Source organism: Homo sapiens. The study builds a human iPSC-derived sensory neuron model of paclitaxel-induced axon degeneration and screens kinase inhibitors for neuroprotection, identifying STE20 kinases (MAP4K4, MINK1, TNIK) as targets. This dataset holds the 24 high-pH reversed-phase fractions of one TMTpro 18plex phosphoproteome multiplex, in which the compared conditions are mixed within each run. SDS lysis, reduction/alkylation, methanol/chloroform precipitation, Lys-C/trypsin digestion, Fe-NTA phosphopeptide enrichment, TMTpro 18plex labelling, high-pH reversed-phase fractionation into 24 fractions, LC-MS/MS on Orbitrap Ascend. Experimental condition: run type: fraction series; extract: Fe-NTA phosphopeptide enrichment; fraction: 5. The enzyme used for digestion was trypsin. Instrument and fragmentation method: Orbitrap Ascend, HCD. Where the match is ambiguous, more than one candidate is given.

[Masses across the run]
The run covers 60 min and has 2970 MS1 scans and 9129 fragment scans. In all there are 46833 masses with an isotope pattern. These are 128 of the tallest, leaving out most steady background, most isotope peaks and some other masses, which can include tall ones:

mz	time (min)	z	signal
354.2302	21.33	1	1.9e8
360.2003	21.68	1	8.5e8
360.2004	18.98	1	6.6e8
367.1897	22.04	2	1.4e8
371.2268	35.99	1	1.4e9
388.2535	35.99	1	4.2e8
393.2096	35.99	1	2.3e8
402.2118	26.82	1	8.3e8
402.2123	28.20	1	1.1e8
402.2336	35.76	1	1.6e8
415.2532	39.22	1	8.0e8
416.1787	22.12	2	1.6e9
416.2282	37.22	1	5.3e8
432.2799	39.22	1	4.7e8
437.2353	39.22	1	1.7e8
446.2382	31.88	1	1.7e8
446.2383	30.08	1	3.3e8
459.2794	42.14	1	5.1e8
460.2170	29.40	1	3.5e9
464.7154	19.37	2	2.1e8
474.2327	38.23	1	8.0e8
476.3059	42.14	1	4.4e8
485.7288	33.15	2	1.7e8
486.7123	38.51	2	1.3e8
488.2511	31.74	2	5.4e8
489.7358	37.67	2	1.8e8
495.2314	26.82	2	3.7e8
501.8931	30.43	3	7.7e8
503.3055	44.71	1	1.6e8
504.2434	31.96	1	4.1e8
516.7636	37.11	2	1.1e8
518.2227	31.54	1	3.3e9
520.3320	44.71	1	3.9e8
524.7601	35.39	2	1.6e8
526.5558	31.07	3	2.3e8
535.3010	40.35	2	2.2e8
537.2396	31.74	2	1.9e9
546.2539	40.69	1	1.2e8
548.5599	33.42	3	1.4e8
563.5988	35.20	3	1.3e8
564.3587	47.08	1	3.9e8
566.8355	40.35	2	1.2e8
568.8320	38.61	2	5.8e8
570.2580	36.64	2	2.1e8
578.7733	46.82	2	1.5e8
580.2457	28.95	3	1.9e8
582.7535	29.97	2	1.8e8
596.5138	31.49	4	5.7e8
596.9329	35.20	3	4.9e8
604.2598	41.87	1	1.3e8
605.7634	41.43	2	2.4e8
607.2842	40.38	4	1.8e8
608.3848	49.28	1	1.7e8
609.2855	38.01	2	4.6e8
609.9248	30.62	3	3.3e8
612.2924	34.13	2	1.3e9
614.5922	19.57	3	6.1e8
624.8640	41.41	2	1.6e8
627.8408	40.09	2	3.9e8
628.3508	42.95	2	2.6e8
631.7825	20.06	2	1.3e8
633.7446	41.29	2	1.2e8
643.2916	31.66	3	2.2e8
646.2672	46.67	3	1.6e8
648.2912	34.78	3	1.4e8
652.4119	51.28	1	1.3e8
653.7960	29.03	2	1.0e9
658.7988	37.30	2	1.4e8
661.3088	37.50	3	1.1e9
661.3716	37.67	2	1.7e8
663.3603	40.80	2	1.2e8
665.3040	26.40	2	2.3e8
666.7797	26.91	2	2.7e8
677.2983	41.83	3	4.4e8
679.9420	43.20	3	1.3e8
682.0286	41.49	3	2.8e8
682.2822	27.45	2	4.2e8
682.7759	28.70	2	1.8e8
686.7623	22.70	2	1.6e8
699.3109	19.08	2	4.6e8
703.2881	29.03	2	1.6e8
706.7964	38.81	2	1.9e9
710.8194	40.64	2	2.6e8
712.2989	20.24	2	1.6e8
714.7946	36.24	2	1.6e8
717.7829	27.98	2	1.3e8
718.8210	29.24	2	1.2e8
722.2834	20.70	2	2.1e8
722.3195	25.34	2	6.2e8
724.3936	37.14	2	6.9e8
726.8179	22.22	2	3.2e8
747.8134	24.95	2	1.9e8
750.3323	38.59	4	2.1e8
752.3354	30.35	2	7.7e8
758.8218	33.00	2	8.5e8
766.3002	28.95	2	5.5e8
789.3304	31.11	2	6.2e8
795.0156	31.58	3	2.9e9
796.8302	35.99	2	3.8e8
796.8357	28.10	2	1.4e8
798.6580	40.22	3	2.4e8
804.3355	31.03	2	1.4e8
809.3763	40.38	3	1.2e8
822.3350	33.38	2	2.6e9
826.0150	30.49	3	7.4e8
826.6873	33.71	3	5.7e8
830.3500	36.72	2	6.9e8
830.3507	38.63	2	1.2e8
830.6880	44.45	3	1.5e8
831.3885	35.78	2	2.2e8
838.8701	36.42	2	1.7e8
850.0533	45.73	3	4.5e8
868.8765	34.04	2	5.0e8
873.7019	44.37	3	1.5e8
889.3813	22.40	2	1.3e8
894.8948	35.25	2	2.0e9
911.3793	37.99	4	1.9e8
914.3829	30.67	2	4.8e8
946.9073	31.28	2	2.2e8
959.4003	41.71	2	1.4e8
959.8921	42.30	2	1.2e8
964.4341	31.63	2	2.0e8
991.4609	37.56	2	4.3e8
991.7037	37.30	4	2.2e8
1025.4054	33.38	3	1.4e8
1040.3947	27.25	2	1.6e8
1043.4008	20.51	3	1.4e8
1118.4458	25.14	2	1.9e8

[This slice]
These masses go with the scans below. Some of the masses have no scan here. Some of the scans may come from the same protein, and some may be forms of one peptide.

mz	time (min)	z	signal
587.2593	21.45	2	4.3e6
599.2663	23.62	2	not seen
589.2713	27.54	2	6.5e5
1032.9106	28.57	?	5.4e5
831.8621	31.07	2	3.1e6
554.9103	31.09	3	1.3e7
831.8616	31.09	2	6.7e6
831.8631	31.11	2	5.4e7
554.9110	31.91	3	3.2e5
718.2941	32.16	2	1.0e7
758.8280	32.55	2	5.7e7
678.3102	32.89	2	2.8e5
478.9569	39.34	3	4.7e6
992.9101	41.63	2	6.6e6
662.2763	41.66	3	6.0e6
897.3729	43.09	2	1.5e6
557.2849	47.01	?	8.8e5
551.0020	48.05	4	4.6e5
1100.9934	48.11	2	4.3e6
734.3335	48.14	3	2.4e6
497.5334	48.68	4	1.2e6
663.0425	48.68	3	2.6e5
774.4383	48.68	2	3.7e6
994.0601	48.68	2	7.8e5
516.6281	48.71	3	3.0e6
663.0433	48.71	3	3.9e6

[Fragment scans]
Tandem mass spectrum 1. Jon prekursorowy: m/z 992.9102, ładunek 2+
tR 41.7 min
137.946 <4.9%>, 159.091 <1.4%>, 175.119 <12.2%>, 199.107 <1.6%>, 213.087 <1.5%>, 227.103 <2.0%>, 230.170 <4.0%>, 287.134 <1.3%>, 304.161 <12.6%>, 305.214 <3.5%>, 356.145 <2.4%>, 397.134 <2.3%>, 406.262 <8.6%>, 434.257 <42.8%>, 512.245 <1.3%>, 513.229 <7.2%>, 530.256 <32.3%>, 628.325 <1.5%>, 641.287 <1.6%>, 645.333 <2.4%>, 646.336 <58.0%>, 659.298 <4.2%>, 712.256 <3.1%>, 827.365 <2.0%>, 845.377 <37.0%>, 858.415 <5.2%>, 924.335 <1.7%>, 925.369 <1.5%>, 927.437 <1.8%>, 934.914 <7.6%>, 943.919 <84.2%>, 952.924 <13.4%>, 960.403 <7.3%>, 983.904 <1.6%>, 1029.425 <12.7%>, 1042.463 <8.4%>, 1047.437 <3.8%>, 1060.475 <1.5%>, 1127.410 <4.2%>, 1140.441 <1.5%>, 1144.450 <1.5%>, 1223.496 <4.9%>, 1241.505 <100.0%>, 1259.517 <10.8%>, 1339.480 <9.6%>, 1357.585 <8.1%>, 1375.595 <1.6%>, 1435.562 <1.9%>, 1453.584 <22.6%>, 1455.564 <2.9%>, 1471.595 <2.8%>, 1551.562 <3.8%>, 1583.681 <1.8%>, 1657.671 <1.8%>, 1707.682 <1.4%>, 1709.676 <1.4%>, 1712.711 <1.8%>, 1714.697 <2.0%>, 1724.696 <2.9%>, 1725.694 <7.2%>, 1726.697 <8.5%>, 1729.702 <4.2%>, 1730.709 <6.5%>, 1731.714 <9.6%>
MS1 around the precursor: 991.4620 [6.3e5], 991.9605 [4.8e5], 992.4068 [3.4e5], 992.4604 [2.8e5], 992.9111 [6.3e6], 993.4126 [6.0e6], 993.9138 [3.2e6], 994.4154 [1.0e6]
Match: (tmtpro)-EPDPDS(ph)DWEPEER (prob. 99%)
Source protein: Neugrin (NGRN, Q9NPE2)
Peaks accounted for: y10-H3PO4+ 1241.505; precursor-H3PO4++ 943.919; b3+ 646.336; b1+ 434.257; y6+ 845.377; y4+ 530.256; y12-H3PO4+ 1453.584; y8-H3PO4+ 1029.425; y2+ 304.161; y1+ 175.119; y10+ 1339.480; a1+ 406.262; b7-H3PO4+ 1042.463; b9-H3PO4+ 1357.585; y7+ 960.403; y4-NH3+ 513.229; b5+ 858.415; y5+ 659.298; y8+ 1127.410; y12+ 1551.562; intact tag 305.214; b9+ 1455.564; internal EPE 356.145; internal EP 227.103; y6-H2O+ 827.365; b11-H3PO4+ 1583.681; b6-H3PO4+ 927.437; b12-H3PO4+ 1712.711; internal EP-CO 199.107; precursor-H2O++ 983.904; y5-H2O+ 641.287; internal PD 213.087; b3-H2O+ 628.325; y9-H3PO4+ 1144.450; b7+ 1140.441; Imm-W 159.091; y4-H2O+ 512.245; y2-NH3+ 287.134

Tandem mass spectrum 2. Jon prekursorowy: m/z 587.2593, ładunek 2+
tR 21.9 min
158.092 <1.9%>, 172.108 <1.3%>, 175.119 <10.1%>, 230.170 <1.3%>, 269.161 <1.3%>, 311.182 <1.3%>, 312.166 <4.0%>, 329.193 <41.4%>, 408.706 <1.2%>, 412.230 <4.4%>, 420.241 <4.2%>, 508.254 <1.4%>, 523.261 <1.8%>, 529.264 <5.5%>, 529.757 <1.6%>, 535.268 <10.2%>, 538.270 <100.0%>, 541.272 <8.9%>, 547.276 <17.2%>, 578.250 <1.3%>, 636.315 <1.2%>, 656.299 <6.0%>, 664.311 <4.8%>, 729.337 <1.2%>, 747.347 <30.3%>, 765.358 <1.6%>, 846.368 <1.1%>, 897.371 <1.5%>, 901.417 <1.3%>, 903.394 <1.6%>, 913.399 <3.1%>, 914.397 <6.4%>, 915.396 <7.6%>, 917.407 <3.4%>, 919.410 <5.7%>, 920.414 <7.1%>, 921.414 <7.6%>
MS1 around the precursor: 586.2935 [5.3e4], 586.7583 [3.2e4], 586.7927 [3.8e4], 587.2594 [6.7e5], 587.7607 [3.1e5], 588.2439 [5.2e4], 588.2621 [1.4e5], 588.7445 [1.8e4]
Match: unidentified

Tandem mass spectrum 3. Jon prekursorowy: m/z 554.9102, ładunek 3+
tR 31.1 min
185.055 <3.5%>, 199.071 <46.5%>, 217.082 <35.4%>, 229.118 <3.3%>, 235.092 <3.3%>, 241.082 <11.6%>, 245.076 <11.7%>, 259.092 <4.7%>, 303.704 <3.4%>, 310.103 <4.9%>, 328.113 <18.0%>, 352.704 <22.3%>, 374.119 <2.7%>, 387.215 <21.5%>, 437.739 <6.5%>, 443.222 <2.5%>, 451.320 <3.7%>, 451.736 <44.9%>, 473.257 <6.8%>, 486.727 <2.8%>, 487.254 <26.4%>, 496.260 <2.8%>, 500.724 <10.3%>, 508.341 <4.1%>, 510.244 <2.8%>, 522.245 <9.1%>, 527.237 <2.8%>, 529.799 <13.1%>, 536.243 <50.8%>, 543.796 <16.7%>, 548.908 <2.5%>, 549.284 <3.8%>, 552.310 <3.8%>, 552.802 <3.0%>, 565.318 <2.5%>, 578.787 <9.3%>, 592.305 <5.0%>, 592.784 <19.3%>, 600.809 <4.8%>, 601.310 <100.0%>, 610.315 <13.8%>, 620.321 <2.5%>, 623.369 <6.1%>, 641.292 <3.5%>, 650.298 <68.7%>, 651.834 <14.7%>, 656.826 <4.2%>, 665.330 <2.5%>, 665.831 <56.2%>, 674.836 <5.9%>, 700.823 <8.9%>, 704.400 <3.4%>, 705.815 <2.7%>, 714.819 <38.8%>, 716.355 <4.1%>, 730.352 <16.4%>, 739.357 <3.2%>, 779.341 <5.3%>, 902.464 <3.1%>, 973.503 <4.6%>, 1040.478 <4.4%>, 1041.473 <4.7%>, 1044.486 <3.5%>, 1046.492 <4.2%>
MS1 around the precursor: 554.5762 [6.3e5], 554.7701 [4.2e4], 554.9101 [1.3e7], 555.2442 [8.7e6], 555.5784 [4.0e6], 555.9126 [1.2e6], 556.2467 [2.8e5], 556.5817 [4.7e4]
Match: (tmtpro)-ARGDS(ph)EALDEES (prob. 99%)
Source protein: Hepatoma-derived growth factor-related protein 2 (HDGFL2, Q7Z4V5)
Peaks accounted for: b9-H3PO4++ 601.310; b9++ 650.298; b10-H3PO4++ 665.831; b7++ 536.243; b6-H3PO4++ 451.736; b10++ 714.819; y2-H2O+ 217.082; b7-H3PO4++ 487.254; b4++ 352.704; b5-H3PO4++ 387.215; b8++ 592.784; b8-H3PO4++ 543.796; b11-H3PO4++ 730.352; internal DE 245.076; internal EE-H2O 241.082; b6++ 500.724; b11++ 779.341; internal EE 259.092; b7-H3PO4+ 973.503; b9-H2O++ 641.292; b4+ 704.400; internal LD 229.118; y2+ 235.092; b6-H3PO4+ 902.464; b7-H2O++ 527.237; b10-H2O++ 705.815; internal DEE 374.119; precursor-H2O+++ 548.908

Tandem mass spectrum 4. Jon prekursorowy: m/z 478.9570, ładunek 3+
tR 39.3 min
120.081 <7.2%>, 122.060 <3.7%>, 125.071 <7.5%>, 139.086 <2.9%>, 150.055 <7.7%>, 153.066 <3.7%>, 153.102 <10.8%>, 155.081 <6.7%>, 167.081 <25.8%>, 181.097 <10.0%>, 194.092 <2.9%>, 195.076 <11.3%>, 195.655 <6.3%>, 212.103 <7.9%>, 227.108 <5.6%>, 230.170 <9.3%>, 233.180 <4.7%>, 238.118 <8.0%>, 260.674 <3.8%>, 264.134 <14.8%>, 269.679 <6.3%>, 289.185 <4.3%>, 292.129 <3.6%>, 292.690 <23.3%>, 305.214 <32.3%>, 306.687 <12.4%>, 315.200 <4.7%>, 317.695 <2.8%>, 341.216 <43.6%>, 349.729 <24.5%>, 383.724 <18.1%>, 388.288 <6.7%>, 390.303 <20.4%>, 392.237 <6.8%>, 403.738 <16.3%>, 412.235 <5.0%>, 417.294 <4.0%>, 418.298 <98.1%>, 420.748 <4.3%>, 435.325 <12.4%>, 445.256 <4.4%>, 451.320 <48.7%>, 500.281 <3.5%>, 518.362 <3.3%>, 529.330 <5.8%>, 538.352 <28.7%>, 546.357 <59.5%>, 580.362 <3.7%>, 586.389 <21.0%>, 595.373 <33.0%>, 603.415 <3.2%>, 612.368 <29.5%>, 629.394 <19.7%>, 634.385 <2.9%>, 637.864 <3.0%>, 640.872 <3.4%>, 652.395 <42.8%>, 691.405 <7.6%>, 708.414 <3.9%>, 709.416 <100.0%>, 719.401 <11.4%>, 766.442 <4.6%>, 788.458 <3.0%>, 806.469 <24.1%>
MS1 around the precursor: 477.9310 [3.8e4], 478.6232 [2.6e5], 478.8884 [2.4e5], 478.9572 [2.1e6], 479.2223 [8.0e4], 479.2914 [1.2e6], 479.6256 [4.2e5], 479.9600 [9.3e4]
Match: (tmtpro)-LPPGWEK(tmtpro) (prob. 60%); alternatively anything else (prob. 40%)
Source protein: NEDD4-like E3 ubiquitin-protein ligase WWP2 (WWP2, O00308) (or a close relative), if the peptide is right
Peaks accounted for: b1+ 418.298; y1+ 451.320; intact tag 305.214; a1+ 390.303; y3++ 383.724; y4++ 412.235; y3+ 766.442; y2+ 580.362; y6-H2O++ 500.281

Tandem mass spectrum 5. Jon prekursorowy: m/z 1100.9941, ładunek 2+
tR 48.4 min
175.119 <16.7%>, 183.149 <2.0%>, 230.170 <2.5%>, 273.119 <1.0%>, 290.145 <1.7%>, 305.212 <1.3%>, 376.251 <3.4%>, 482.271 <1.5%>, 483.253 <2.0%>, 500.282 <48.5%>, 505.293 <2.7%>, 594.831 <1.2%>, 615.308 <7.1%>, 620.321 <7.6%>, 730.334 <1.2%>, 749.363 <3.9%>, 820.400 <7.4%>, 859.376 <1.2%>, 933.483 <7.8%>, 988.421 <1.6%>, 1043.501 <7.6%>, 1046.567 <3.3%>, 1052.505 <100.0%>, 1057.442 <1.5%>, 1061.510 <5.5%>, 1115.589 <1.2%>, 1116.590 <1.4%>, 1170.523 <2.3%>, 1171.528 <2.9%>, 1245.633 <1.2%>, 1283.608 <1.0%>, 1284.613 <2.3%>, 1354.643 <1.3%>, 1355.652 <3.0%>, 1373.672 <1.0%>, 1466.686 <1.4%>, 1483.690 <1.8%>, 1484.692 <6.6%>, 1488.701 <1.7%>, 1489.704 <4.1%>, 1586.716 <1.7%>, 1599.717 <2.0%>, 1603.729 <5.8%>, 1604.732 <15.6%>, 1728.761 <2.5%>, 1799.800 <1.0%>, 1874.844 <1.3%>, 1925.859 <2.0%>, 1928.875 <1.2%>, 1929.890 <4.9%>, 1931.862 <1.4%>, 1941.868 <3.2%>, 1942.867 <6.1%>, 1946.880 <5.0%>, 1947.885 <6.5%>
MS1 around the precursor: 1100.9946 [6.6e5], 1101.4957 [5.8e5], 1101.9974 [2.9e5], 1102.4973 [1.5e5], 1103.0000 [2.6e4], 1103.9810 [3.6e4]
Match: (tmtpro)-AEDEALLS(ph)EEDDPIDR (prob. 99%)
Source protein: Neurogenic locus notch homolog protein 2 (NOTCH2, Q04721)
Peaks accounted for: y4+ 500.282; y1+ 175.119; b6+ 933.483; b3+ 620.321; b5+ 820.400; y5+ 615.308; b12-H3PO4+ 1603.729; b4+ 749.363; b1+ 376.251; b7+ 1046.567; y10-H3PO4+ iso1 1171.528; b2+ 505.293; y10-H3PO4+ 1170.523; y4-NH3+ 483.253; y13-H3PO4+ 1483.690; y2+ 290.145; b11-H3PO4+ 1488.701; y8+ 988.421; y9-H3PO4+ 1057.442; y4-H2O+ 482.271; b8-H3PO4+ iso1 1116.590; y12-H3PO4+ 1354.643; intact tag 305.212; b15-H3PO4+ 1928.875; y7+ 859.376; y6+ 730.334; b8-H3PO4+ 1115.589; b10-H3PO4+ 1373.672; y2-NH3+ 273.119; y11-H3PO4+ 1283.608

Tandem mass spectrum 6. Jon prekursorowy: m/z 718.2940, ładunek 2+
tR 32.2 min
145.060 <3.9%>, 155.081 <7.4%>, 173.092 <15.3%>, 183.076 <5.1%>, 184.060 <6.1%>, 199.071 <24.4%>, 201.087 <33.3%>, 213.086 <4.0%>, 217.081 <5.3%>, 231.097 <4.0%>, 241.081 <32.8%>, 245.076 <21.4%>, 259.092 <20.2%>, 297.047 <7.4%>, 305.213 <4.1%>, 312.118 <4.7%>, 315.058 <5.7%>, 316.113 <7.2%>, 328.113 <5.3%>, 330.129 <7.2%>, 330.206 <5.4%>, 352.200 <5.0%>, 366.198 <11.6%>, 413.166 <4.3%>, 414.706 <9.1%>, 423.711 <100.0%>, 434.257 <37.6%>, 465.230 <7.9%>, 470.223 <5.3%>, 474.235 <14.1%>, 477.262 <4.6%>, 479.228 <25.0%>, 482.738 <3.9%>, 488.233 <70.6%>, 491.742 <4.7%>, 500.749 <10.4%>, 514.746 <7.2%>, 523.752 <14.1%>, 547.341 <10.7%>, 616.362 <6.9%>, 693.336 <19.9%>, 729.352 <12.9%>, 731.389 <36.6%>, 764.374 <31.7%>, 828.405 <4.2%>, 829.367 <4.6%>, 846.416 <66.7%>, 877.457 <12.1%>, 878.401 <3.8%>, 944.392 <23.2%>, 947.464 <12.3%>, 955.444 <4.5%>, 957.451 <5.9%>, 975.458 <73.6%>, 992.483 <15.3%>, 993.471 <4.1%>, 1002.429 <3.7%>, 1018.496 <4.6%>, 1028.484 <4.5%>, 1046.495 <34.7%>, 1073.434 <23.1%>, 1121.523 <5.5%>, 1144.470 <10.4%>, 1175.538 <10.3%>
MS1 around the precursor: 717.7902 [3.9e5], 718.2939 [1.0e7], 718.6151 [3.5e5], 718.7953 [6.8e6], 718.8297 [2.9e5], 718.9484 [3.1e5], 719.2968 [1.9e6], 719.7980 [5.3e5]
Match: (tmtpro)-GDSEALDEES(ph) (prob. 90%)
Source protein: Hepatoma-derived growth factor-related protein 2 (HDGFL2, Q7Z4V5)
Peaks accounted for: b5+ 764.374; b4+ 693.336; b7+ 992.483; b6+ 877.457; y2-H2O+ 297.047; y2+ 315.058; b8+ 1121.523; y2-H3PO4+ 217.081; b2+ 477.262; intact tag 305.213

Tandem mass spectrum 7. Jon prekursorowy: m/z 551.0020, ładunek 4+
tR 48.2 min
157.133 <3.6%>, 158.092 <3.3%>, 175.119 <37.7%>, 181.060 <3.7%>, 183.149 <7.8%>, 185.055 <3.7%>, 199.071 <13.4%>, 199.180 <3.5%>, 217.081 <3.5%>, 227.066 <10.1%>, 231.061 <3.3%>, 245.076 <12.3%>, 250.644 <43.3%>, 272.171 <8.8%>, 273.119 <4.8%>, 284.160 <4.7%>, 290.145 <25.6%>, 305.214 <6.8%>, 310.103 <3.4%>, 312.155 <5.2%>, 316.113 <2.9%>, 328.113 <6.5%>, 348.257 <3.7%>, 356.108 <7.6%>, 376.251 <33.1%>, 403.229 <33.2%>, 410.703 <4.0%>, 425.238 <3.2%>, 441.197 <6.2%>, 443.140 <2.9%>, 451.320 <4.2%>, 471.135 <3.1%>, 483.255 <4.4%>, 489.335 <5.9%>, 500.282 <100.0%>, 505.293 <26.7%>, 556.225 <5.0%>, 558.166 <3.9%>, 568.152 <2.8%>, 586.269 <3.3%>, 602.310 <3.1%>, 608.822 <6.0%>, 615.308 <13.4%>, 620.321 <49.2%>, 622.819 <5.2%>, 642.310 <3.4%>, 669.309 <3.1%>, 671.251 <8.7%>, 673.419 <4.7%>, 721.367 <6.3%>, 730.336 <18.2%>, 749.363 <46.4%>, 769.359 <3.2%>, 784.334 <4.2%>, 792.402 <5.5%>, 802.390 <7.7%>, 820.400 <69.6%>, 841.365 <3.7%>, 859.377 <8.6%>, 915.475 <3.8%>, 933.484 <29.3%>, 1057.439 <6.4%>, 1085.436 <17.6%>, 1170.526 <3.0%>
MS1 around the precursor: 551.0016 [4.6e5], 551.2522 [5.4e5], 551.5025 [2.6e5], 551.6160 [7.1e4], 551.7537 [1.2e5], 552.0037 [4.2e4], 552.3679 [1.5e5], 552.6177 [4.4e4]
The same neutral mass as scan 5, in a different charge state and at about the same time. Recurring here: scan 5's b5+, b6+, y1+, y2+, y4+, y5+, y6+ and y7+.
Match: (tmtpro)-AEDEALLS(ph)EEDDPIDR (prob. 99%)
Source protein: Neurogenic locus notch homolog protein 2 (NOTCH2, Q04721)
Peaks accounted for: y4+ 500.282; b5+ 820.400; b3+ 620.321; b4+ 749.363; y4++ 250.644; y1+ 175.119; y3+ 403.229; b1+ 376.251; b6+ 933.484; b2+ 505.293; y2+ 290.145; y6+ 730.336; y5+ 615.308; internal ED 245.076; internal ED-H2O 227.066; y7+ 859.377; b5-H2O+ 802.390; intact tag 305.214; internal DDP 328.113; y9-H3PO4+ 1057.439; a4+ 721.367; internal DDPI 441.197; a5+ 792.402; y2-NH3+ 273.119; y4-NH3+ 483.255; b6-H2O+ 915.475; a1+ 348.257; y7-H2O+ 841.365; internal ED-CO 217.081; y11-H3PO4++ 642.310; internal DD 231.061; y1-NH3+ 158.092; b3-H2O+ 602.310; y10-H3PO4+ 1170.526; internal DEA 316.113

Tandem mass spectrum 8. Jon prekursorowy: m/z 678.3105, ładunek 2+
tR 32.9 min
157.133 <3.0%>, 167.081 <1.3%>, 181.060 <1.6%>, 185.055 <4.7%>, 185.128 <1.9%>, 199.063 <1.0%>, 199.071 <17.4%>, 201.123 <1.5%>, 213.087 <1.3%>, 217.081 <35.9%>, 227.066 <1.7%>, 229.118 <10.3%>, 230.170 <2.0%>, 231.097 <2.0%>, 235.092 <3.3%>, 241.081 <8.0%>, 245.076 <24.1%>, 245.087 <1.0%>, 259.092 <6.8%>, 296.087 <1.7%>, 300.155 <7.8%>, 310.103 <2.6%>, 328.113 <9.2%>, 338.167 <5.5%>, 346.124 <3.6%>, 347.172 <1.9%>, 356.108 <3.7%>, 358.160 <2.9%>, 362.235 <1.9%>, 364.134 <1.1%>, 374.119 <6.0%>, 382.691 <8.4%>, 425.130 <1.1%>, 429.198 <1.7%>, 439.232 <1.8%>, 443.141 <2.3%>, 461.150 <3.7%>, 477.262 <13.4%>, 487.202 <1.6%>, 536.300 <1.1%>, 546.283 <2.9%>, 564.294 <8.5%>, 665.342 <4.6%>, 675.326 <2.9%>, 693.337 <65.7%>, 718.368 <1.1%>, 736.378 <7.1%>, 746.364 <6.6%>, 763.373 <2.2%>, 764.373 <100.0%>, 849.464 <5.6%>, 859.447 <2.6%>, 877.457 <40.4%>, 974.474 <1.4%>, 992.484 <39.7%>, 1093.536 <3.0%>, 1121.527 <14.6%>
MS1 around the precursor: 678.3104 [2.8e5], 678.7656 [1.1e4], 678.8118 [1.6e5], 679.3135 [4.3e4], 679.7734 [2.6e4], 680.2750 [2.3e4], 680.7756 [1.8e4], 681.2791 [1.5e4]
Against scan 6, the neutral mass is about 79.97 Da lighter. The peaks in common include that scan's b2+, b4+, b5+, b6+, b7+ and b8+. Shifted by that mass: that scan's y2+ to 235.092.
Match: (tmtpro)-GDSEALDEES (prob. 99%)
Source protein: Hepatoma-derived growth factor-related protein 2 (HDGFL2, Q7Z4V5)
Peaks accounted for: b5+ 764.373; b4+ 693.337; b6+ 877.457; b7+ 992.484; y2-H2O+ 217.081; internal DE 245.076; b8+ 1121.527; b2+ 477.262; internal LD 229.118; b3+ 564.294; internal EE-H2O 241.081; internal ALD 300.155; a5+ 736.378; internal EE 259.092; b5-H2O+ 746.364; internal DEE 374.119; a6+ 849.464; a4+ 665.342; y4-H2O+ 461.150; internal DEE-H2O 356.108; y3-H2O+ 346.124; y2+ 235.092; internal AL-CO 157.133; a8+ 1093.536; b3-H2O+ 546.283; b4-H2O+ 675.326; internal LDE 358.160; b6-H2O+ 859.447; internal EE-CO 231.097; b1+ 362.235; internal AL 185.128; internal DE-H2O 227.066; internal EALD 429.198; internal LDEE 487.202; internal LD-CO 201.123; b7-H2O+ 974.474; a3+ 536.300; y3+ 364.134

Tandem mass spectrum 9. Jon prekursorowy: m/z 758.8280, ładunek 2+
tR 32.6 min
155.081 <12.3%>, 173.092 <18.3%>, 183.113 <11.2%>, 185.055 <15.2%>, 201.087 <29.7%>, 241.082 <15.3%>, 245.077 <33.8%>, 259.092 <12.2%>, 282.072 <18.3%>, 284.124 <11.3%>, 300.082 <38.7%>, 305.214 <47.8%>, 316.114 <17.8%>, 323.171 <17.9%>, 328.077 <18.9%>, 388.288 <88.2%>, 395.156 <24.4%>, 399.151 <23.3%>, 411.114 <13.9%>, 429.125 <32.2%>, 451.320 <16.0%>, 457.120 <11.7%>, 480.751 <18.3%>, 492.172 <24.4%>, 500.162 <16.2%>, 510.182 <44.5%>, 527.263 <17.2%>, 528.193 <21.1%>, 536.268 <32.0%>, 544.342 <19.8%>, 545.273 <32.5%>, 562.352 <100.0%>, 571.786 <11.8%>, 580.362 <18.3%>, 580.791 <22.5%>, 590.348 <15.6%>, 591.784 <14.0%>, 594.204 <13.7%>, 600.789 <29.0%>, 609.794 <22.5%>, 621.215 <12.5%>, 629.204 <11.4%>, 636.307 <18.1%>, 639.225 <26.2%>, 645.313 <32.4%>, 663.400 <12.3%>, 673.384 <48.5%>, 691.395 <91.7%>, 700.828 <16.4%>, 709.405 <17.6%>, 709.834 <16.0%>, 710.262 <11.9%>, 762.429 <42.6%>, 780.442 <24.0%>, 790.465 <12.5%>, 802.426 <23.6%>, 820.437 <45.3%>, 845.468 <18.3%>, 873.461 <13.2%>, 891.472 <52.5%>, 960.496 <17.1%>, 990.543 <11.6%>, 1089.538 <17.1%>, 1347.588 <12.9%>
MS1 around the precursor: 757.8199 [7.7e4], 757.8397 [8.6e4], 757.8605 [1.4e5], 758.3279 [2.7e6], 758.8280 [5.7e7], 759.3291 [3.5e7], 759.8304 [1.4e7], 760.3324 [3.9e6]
Match: no reliable match

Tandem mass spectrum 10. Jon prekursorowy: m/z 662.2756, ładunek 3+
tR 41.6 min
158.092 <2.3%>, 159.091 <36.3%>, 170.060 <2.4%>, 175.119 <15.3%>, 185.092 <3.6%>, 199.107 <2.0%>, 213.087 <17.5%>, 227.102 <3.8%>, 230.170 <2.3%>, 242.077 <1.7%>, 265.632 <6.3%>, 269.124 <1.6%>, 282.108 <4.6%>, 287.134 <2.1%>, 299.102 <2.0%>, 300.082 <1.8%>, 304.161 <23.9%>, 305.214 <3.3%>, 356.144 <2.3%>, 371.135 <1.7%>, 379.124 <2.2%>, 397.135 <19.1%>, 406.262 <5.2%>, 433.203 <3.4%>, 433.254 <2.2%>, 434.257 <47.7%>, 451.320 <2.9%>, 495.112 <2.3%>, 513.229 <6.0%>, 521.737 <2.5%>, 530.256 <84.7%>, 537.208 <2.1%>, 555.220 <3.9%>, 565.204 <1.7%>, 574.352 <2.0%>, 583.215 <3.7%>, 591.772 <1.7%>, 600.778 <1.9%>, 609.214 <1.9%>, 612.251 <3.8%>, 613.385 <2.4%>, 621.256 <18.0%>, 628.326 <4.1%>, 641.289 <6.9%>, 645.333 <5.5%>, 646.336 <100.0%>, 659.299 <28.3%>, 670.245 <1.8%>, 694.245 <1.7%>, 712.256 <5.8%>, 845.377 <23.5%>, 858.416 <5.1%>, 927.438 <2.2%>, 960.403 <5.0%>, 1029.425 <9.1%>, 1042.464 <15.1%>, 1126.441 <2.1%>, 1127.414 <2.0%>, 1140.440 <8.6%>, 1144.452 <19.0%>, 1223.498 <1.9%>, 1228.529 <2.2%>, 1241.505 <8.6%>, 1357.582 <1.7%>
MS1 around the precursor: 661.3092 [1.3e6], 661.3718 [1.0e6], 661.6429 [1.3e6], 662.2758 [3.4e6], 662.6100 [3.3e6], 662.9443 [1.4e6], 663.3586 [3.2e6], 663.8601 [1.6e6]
The same neutral mass as scan 1, at another charge and at about the same time. The peaks in common include that scan's b5+, b7+, y1+, y2+, y4+, y5+, y6+ and y7+.
Match: (tmtpro)-EPDPDS(ph)DWEPEER (prob. 99%)
Source protein: Neugrin (NGRN, Q9NPE2)
Peaks accounted for: b3+ 646.336; y4+ 530.256; b1+ 434.257; Imm-W 159.091; y5+ 659.299; y2+ 304.161; y6+ 845.377; y9-H3PO4+ 1144.452; y10-H3PO4++ 621.256; internal PD 213.087; y1+ 175.119; b7-H3PO4+ 1042.464; y8-H3PO4+ 1029.425; y10-H3PO4+ 1241.505; b7+ 1140.440; y5-H2O+ 641.289; y4++ 265.632; y4-NH3+ 513.229; a1+ 406.262; b5+ 858.416; y7+ 960.403; b3-H2O+ 628.326; internal EP 227.102; internal PD-CO 185.092; y3+ 433.203; intact tag 305.214; y1-NH3+ 158.092; internal DPDS(ph) 495.112; internal EPE 356.144; b6-H3PO4+ 927.438; y2-NH3+ 287.134; internal EP-CO 199.107; y10++ 670.245; b9-H3PO4+ 1357.582

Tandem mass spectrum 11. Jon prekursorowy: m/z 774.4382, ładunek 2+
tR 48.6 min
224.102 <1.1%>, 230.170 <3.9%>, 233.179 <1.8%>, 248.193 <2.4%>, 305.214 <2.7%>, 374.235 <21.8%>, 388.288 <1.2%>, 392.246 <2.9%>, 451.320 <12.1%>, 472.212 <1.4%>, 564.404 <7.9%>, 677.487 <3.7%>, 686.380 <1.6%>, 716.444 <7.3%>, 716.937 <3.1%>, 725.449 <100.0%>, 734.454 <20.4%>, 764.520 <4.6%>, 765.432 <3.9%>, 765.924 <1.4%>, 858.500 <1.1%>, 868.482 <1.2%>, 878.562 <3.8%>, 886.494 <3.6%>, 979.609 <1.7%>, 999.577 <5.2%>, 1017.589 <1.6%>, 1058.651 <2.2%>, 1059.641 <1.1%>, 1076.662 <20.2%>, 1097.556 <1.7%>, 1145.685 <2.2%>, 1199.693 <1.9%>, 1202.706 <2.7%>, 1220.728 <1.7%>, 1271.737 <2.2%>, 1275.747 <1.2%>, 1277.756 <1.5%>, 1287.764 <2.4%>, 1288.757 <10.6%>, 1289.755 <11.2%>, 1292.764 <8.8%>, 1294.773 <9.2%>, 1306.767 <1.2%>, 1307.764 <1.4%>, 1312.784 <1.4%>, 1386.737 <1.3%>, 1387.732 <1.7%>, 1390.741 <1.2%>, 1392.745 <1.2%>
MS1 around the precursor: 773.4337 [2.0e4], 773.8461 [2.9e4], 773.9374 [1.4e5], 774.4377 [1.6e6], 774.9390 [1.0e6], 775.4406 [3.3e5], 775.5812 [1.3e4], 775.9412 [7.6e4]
Match: (tmtpro)-S(ph)PTNSLLK(tmtpro) (prob. 99%)
Source protein: Protein Tob2 (TOB2, Q14106)
Peaks accounted for: precursor-H3PO4++ 725.449; y7+ 1076.662; y1+ 451.320; y2+ 564.404; b7-H3PO4+ 999.577; y4+ 764.520; precursor-H2O++ 765.432; y5+ 878.562; y3+ 677.487; b6-H3PO4+ 886.494; intact tag 305.214; y7-H2O+ 1058.651; b7+ 1097.556; y6+ 979.609; b4-H3PO4+ 686.380; b1+ 472.212; precursor-NH3++ 765.924; y7-NH3+ 1059.641

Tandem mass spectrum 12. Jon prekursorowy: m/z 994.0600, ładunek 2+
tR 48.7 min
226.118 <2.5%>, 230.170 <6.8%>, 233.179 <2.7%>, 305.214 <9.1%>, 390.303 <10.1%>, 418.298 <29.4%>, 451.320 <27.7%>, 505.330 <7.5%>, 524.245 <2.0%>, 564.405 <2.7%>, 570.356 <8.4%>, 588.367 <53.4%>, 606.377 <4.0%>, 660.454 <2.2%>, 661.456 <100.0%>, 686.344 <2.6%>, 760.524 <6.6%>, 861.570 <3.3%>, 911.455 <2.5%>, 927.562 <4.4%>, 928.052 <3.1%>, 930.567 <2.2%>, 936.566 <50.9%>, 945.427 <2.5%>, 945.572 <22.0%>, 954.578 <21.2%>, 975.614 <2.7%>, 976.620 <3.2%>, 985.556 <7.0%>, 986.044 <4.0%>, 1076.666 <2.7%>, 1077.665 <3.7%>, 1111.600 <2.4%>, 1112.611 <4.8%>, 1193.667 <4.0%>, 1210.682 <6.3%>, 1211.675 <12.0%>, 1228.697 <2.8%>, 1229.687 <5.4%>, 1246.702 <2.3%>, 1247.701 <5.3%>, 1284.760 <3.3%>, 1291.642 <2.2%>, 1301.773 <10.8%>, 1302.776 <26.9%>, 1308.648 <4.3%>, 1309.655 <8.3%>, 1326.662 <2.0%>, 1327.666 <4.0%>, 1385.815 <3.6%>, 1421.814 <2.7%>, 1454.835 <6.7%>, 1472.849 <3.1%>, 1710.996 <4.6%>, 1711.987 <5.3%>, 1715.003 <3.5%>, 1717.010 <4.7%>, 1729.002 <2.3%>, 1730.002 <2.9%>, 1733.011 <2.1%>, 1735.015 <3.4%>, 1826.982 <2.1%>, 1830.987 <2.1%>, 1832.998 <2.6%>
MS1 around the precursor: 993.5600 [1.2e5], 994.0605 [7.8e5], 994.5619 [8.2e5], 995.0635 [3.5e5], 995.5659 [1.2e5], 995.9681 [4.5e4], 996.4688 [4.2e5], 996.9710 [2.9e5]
Match: (tmtpro)-IST(ph)PQTNTVPIK(tmtpro) (prob. 99%)
Source protein: WW domain-containing adapter protein with coiled-coil (WAC, Q9BTA9)
Peaks accounted for: y3+ 661.456; b3-H3PO4+ 588.367; b1+ 418.298; y1+ 451.320; y9+ 1301.773; a1+ 390.303; intact tag 305.214; b2+ 505.330; y4+ 760.524; b9-H2O+ 1308.648; y5+ 861.570; y6+ iso1 976.620; y7+ 1076.666; y6+ 975.614; y2+ 564.405; b3+ 686.344; b5+ 911.455; internal PQ 226.118; b9+ 1326.662

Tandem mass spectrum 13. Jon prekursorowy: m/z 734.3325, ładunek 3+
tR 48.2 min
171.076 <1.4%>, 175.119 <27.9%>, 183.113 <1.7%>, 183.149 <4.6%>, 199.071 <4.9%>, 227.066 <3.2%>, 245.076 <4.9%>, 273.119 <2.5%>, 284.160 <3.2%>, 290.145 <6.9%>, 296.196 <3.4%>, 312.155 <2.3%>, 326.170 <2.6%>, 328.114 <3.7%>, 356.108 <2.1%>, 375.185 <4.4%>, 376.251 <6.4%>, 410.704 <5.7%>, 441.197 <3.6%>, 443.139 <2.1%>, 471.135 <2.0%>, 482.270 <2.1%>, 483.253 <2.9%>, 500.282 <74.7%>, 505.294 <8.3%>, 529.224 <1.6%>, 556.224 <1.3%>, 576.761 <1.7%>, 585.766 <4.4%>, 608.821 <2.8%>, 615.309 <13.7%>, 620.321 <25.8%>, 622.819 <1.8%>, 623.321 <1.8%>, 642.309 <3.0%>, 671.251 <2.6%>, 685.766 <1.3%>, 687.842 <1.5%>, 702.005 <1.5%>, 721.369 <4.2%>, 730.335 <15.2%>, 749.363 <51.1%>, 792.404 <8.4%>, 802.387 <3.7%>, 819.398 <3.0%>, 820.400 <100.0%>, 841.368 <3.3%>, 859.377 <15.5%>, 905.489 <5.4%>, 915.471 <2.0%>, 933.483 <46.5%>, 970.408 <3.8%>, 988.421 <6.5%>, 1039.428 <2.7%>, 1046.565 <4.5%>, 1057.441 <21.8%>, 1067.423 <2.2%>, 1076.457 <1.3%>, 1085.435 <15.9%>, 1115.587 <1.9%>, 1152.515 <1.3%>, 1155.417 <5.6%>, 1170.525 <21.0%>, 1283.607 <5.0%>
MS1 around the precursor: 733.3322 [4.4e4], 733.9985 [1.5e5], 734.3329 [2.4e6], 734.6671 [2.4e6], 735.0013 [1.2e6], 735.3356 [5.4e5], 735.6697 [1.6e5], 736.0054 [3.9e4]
The same neutral mass as scan 5, at another charge and at about the same time. The peaks in common include scan 5's b7+, y1+, y2+, y4+, y5+, y6+, y7+ and y8+.
Match: (tmtpro)-AEDEALLS(ph)EEDDPIDR (prob. 99%)
Source protein: Neurogenic locus notch homolog protein 2 (NOTCH2, Q04721)
Peaks accounted for: b5+ 820.400; y4+ 500.282; b4+ 749.363; b6+ 933.483; y1+ 175.119; b3+ 620.321; y9-H3PO4+ 1057.441; y10-H3PO4+ 1170.525; y7+ 859.377; y6+ 730.335; y5+ 615.309; a5+ 792.404; b2+ 505.294; y2+ 290.145; y8+ 988.421; b1+ 376.251; y9+ 1155.417; a6+ 905.489; y11-H3PO4+ 1283.607; internal ED 245.076; b7+ 1046.565; y10-H3PO4++ 585.766; a4+ 721.369; y8-H2O+ 970.408; internal DDP 328.114; b5-H2O+ 802.387; internal DDPI 441.197; y7-H2O+ 841.368; internal ED-H2O 227.066; y11-H3PO4++ 642.309; y4-NH3+ 483.253; internal DPI 326.170; y2-NH3+ 273.119; y4-H2O+ 482.270; b6-H2O+ 915.471; b8-H3PO4+ 1115.587; y9-H3PO4++ 529.224

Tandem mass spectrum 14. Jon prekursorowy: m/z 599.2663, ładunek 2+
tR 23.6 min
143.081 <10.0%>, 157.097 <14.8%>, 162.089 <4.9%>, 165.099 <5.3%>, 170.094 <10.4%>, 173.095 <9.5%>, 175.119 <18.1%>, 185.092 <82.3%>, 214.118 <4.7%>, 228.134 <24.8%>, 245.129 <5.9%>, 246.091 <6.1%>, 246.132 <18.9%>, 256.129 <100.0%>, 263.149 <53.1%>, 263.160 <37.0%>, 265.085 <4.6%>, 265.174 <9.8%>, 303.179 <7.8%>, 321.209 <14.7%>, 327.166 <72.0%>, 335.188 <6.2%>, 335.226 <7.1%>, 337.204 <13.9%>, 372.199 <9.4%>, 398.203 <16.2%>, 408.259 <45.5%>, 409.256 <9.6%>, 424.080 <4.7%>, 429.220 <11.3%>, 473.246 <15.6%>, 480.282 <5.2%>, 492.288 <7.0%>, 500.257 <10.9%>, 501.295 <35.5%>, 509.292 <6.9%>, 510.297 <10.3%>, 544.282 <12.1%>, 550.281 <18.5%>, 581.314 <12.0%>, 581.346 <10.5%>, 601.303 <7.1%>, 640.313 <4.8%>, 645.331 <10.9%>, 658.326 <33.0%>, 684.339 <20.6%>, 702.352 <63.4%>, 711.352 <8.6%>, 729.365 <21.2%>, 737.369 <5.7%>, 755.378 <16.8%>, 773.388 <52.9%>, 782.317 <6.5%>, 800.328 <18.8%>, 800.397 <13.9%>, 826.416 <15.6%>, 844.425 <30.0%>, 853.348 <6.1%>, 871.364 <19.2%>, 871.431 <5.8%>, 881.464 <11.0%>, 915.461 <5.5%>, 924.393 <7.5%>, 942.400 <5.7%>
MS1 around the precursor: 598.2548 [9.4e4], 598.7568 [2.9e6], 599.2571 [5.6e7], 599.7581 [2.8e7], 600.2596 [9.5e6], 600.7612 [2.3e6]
Match: (ac)-AAAAAGTATS(ph)QR (prob. 90%); alternatively (ac)-AAAAAGTAT(ph)SQR (prob. 10%)
The doubt is over which residue is modified.
Source protein: Protein SGT1 homolog (SUGT1, Q9Y2Z0)
Peaks accounted for (best match): b3+ 256.129; b2+ 185.092; b4+ 327.166; y7-H3PO4+ 702.352; y8-H3PO4+ 773.388; y9-H3PO4+ 844.425; a3+ 228.134; y8+ 871.364; y7+ 800.328; precursor-H3PO4++ 550.281; y1+ 175.119; b5+ 398.203; y4-H3PO4+ 473.246; a2+ 157.097; y5-H3PO4+ 544.282; y6-H3PO4+ 645.331; internal AA 143.081; y3-H3PO4+ 372.199; y2+ 303.179; y9-H2O+ 924.393; y7-H2O+ 782.317; y8-H2O+ 853.348; y9+ 942.400; y10-H3PO4+ 915.461; internal AAA 214.118

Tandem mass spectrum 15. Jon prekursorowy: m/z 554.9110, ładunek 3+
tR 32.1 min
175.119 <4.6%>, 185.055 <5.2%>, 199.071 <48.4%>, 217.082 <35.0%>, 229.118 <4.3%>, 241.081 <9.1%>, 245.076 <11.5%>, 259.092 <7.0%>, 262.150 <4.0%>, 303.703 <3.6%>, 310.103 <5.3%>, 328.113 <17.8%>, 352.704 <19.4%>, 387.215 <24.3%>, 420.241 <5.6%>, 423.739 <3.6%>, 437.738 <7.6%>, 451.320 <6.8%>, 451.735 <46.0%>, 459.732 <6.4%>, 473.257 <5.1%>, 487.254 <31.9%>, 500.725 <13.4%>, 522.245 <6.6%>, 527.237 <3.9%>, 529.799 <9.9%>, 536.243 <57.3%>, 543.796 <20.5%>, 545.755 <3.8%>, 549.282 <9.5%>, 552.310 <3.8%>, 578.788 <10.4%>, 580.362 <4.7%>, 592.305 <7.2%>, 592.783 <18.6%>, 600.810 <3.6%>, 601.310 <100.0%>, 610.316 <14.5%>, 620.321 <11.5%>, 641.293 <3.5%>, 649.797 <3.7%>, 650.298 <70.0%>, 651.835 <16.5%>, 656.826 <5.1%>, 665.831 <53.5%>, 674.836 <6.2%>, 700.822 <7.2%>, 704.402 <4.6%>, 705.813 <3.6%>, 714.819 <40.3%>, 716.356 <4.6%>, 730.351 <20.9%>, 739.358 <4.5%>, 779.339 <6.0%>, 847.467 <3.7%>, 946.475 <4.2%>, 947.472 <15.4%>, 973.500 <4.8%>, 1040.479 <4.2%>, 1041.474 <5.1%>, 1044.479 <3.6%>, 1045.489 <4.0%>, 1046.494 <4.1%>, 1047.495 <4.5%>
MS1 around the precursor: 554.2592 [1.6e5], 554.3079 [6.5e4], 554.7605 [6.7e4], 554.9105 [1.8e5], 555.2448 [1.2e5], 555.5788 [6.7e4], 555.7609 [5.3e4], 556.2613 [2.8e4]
Same precursor as scan 3. Recurring here: that scan's b4+, b4++, b6++, b7++, b8++, b9++, b10++ and b11++.
Match: (tmtpro)-ARGDS(ph)EALDEES (prob. 99%)
Source protein: Hepatoma-derived growth factor-related protein 2 (HDGFL2, Q7Z4V5)
Peaks accounted for: b9-H3PO4++ 601.310; b9++ 650.298; b7++ 536.243; b10-H3PO4++ 665.831; b6-H3PO4++ 451.735; b10++ 714.819; y2-H2O+ 217.082; b7-H3PO4++ 487.254; b5-H3PO4++ 387.215; b11-H3PO4++ 730.351; b8-H3PO4++ 543.796; b4++ 352.704; b8++ 592.783; b6++ 500.725; internal DE 245.076; internal EE-H2O 241.081; internal EE 259.092; b11++ 779.339; b7-H3PO4+ 973.500; b4+ 704.402; internal LD 229.118; b7-H2O++ 527.237; b10-H2O++ 705.813; b9-H2O++ 641.293

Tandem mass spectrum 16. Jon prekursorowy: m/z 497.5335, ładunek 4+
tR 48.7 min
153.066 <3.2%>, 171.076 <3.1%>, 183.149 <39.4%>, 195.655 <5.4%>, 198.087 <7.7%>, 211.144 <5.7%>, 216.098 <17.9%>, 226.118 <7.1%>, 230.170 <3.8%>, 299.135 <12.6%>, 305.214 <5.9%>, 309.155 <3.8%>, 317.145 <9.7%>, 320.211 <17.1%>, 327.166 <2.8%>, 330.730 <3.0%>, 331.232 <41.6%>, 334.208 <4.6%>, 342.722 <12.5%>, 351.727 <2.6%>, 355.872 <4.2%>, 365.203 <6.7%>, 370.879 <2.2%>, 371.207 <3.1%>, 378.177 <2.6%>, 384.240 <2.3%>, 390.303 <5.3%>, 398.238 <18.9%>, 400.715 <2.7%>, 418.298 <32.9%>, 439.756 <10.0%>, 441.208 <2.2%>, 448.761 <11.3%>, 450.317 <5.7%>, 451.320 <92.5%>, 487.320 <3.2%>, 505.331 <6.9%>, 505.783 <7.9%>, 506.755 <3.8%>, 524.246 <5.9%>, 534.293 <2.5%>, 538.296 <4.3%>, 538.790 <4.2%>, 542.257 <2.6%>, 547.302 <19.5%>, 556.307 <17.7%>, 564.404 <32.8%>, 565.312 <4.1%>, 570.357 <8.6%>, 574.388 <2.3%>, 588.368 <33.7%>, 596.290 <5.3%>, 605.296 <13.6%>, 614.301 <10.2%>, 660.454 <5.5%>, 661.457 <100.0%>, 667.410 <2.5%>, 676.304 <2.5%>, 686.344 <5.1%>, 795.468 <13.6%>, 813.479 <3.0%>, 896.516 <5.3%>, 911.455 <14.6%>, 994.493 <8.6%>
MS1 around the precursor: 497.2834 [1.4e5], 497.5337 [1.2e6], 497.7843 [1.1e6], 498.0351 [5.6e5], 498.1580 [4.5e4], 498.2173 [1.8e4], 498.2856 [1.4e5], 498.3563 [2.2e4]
Same neutral mass as scan 12, in a different charge state and at about the same time. Recurring here: scan 12's b1+, b2+, b3+, b5+, y1+, y2+ and y3+.
Match: (tmtpro)-IST(ph)PQTNTVPIK(tmtpro) (prob. 98%)
Source protein: WW domain-containing adapter protein with coiled-coil (WAC, Q9BTA9)
Peaks accounted for: y3+ 661.457; y1+ 451.320; y3++ 331.232; internal PI-CO 183.149; b3-H3PO4+ 588.368; b1+ 418.298; y2+ 564.404; internal TN 216.098; b5+ 911.455; internal TNT-H2O 299.135; internal TNT 317.145; b6-H2O+ 994.493; internal TN-H2O 198.087; internal PQ 226.118; b2+ 505.331; intact tag 305.214; internal PI 211.144; a1+ 390.303; b3+ 686.344; internal PQT-H2O 309.155; b2-H2O+ 487.320; b5-H3PO4+ 813.479; internal PQT 327.166; internal PQTNT 542.257; internal PQTN 441.208

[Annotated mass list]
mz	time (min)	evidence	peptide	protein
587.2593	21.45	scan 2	unknown	-
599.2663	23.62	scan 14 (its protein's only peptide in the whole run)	(ac)-AAAAAGTATS(ph)QR (site uncertain)	SUGT1 (rests on one peptide)
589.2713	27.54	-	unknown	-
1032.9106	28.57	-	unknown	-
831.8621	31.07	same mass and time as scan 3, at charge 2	(tmtpro)-ARGDS(ph)EALDEES	HDGFL2
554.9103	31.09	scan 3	(tmtpro)-ARGDS(ph)EALDEES	HDGFL2
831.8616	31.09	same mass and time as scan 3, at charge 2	(tmtpro)-ARGDS(ph)EALDEES	HDGFL2
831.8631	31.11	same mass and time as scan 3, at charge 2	(tmtpro)-ARGDS(ph)EALDEES	HDGFL2
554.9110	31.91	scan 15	(tmtpro)-ARGDS(ph)EALDEES	HDGFL2
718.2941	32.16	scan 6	(tmtpro)-GDSEALDEES(ph)	HDGFL2
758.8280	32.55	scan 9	unknown	-
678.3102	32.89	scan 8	(tmtpro)-GDSEALDEES	HDGFL2
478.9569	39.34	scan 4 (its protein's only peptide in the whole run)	(tmtpro)-LPPGWEK(tmtpro) (uncertain)	WWP2 (or a close relative), if the peptide is right (rests on one peptide)
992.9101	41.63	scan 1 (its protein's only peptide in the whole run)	(tmtpro)-EPDPDS(ph)DWEPEER	NGRN (rests on one peptide)
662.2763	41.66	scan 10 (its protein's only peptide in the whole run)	(tmtpro)-EPDPDS(ph)DWEPEER	NGRN (rests on one peptide)
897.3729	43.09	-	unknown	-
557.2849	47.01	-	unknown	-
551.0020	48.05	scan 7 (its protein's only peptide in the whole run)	(tmtpro)-AEDEALLS(ph)EEDDPIDR	NOTCH2 (rests on one peptide)
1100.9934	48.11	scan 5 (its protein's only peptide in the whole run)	(tmtpro)-AEDEALLS(ph)EEDDPIDR	NOTCH2 (rests on one peptide)
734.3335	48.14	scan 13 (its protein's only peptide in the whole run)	(tmtpro)-AEDEALLS(ph)EEDDPIDR	NOTCH2 (rests on one peptide)
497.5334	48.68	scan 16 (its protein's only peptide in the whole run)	(tmtpro)-IST(ph)PQTNTVPIK(tmtpro)	WAC (rests on one peptide)
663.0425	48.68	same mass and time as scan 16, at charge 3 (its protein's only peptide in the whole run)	(tmtpro)-IST(ph)PQTNTVPIK(tmtpro)	WAC (rests on one peptide)
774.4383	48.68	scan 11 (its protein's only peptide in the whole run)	(tmtpro)-S(ph)PTNSLLK(tmtpro)	TOB2 (rests on one peptide)
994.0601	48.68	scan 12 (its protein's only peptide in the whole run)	(tmtpro)-IST(ph)PQTNTVPIK(tmtpro)	WAC (rests on one peptide)
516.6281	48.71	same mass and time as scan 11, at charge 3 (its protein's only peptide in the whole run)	(tmtpro)-S(ph)PTNSLLK(tmtpro)	TOB2 (rests on one peptide)
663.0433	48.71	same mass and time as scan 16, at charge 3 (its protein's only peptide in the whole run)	(tmtpro)-IST(ph)PQTNTVPIK(tmtpro)	WAC (rests on one peptide)

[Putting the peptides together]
- Scans 3, 6, 8 and 15: 2 peptides of Hepatoma-derived growth factor-related protein 2 (HDGFL2, Q7Z4V5). These scans cover residues 660-671 of its 671 residues.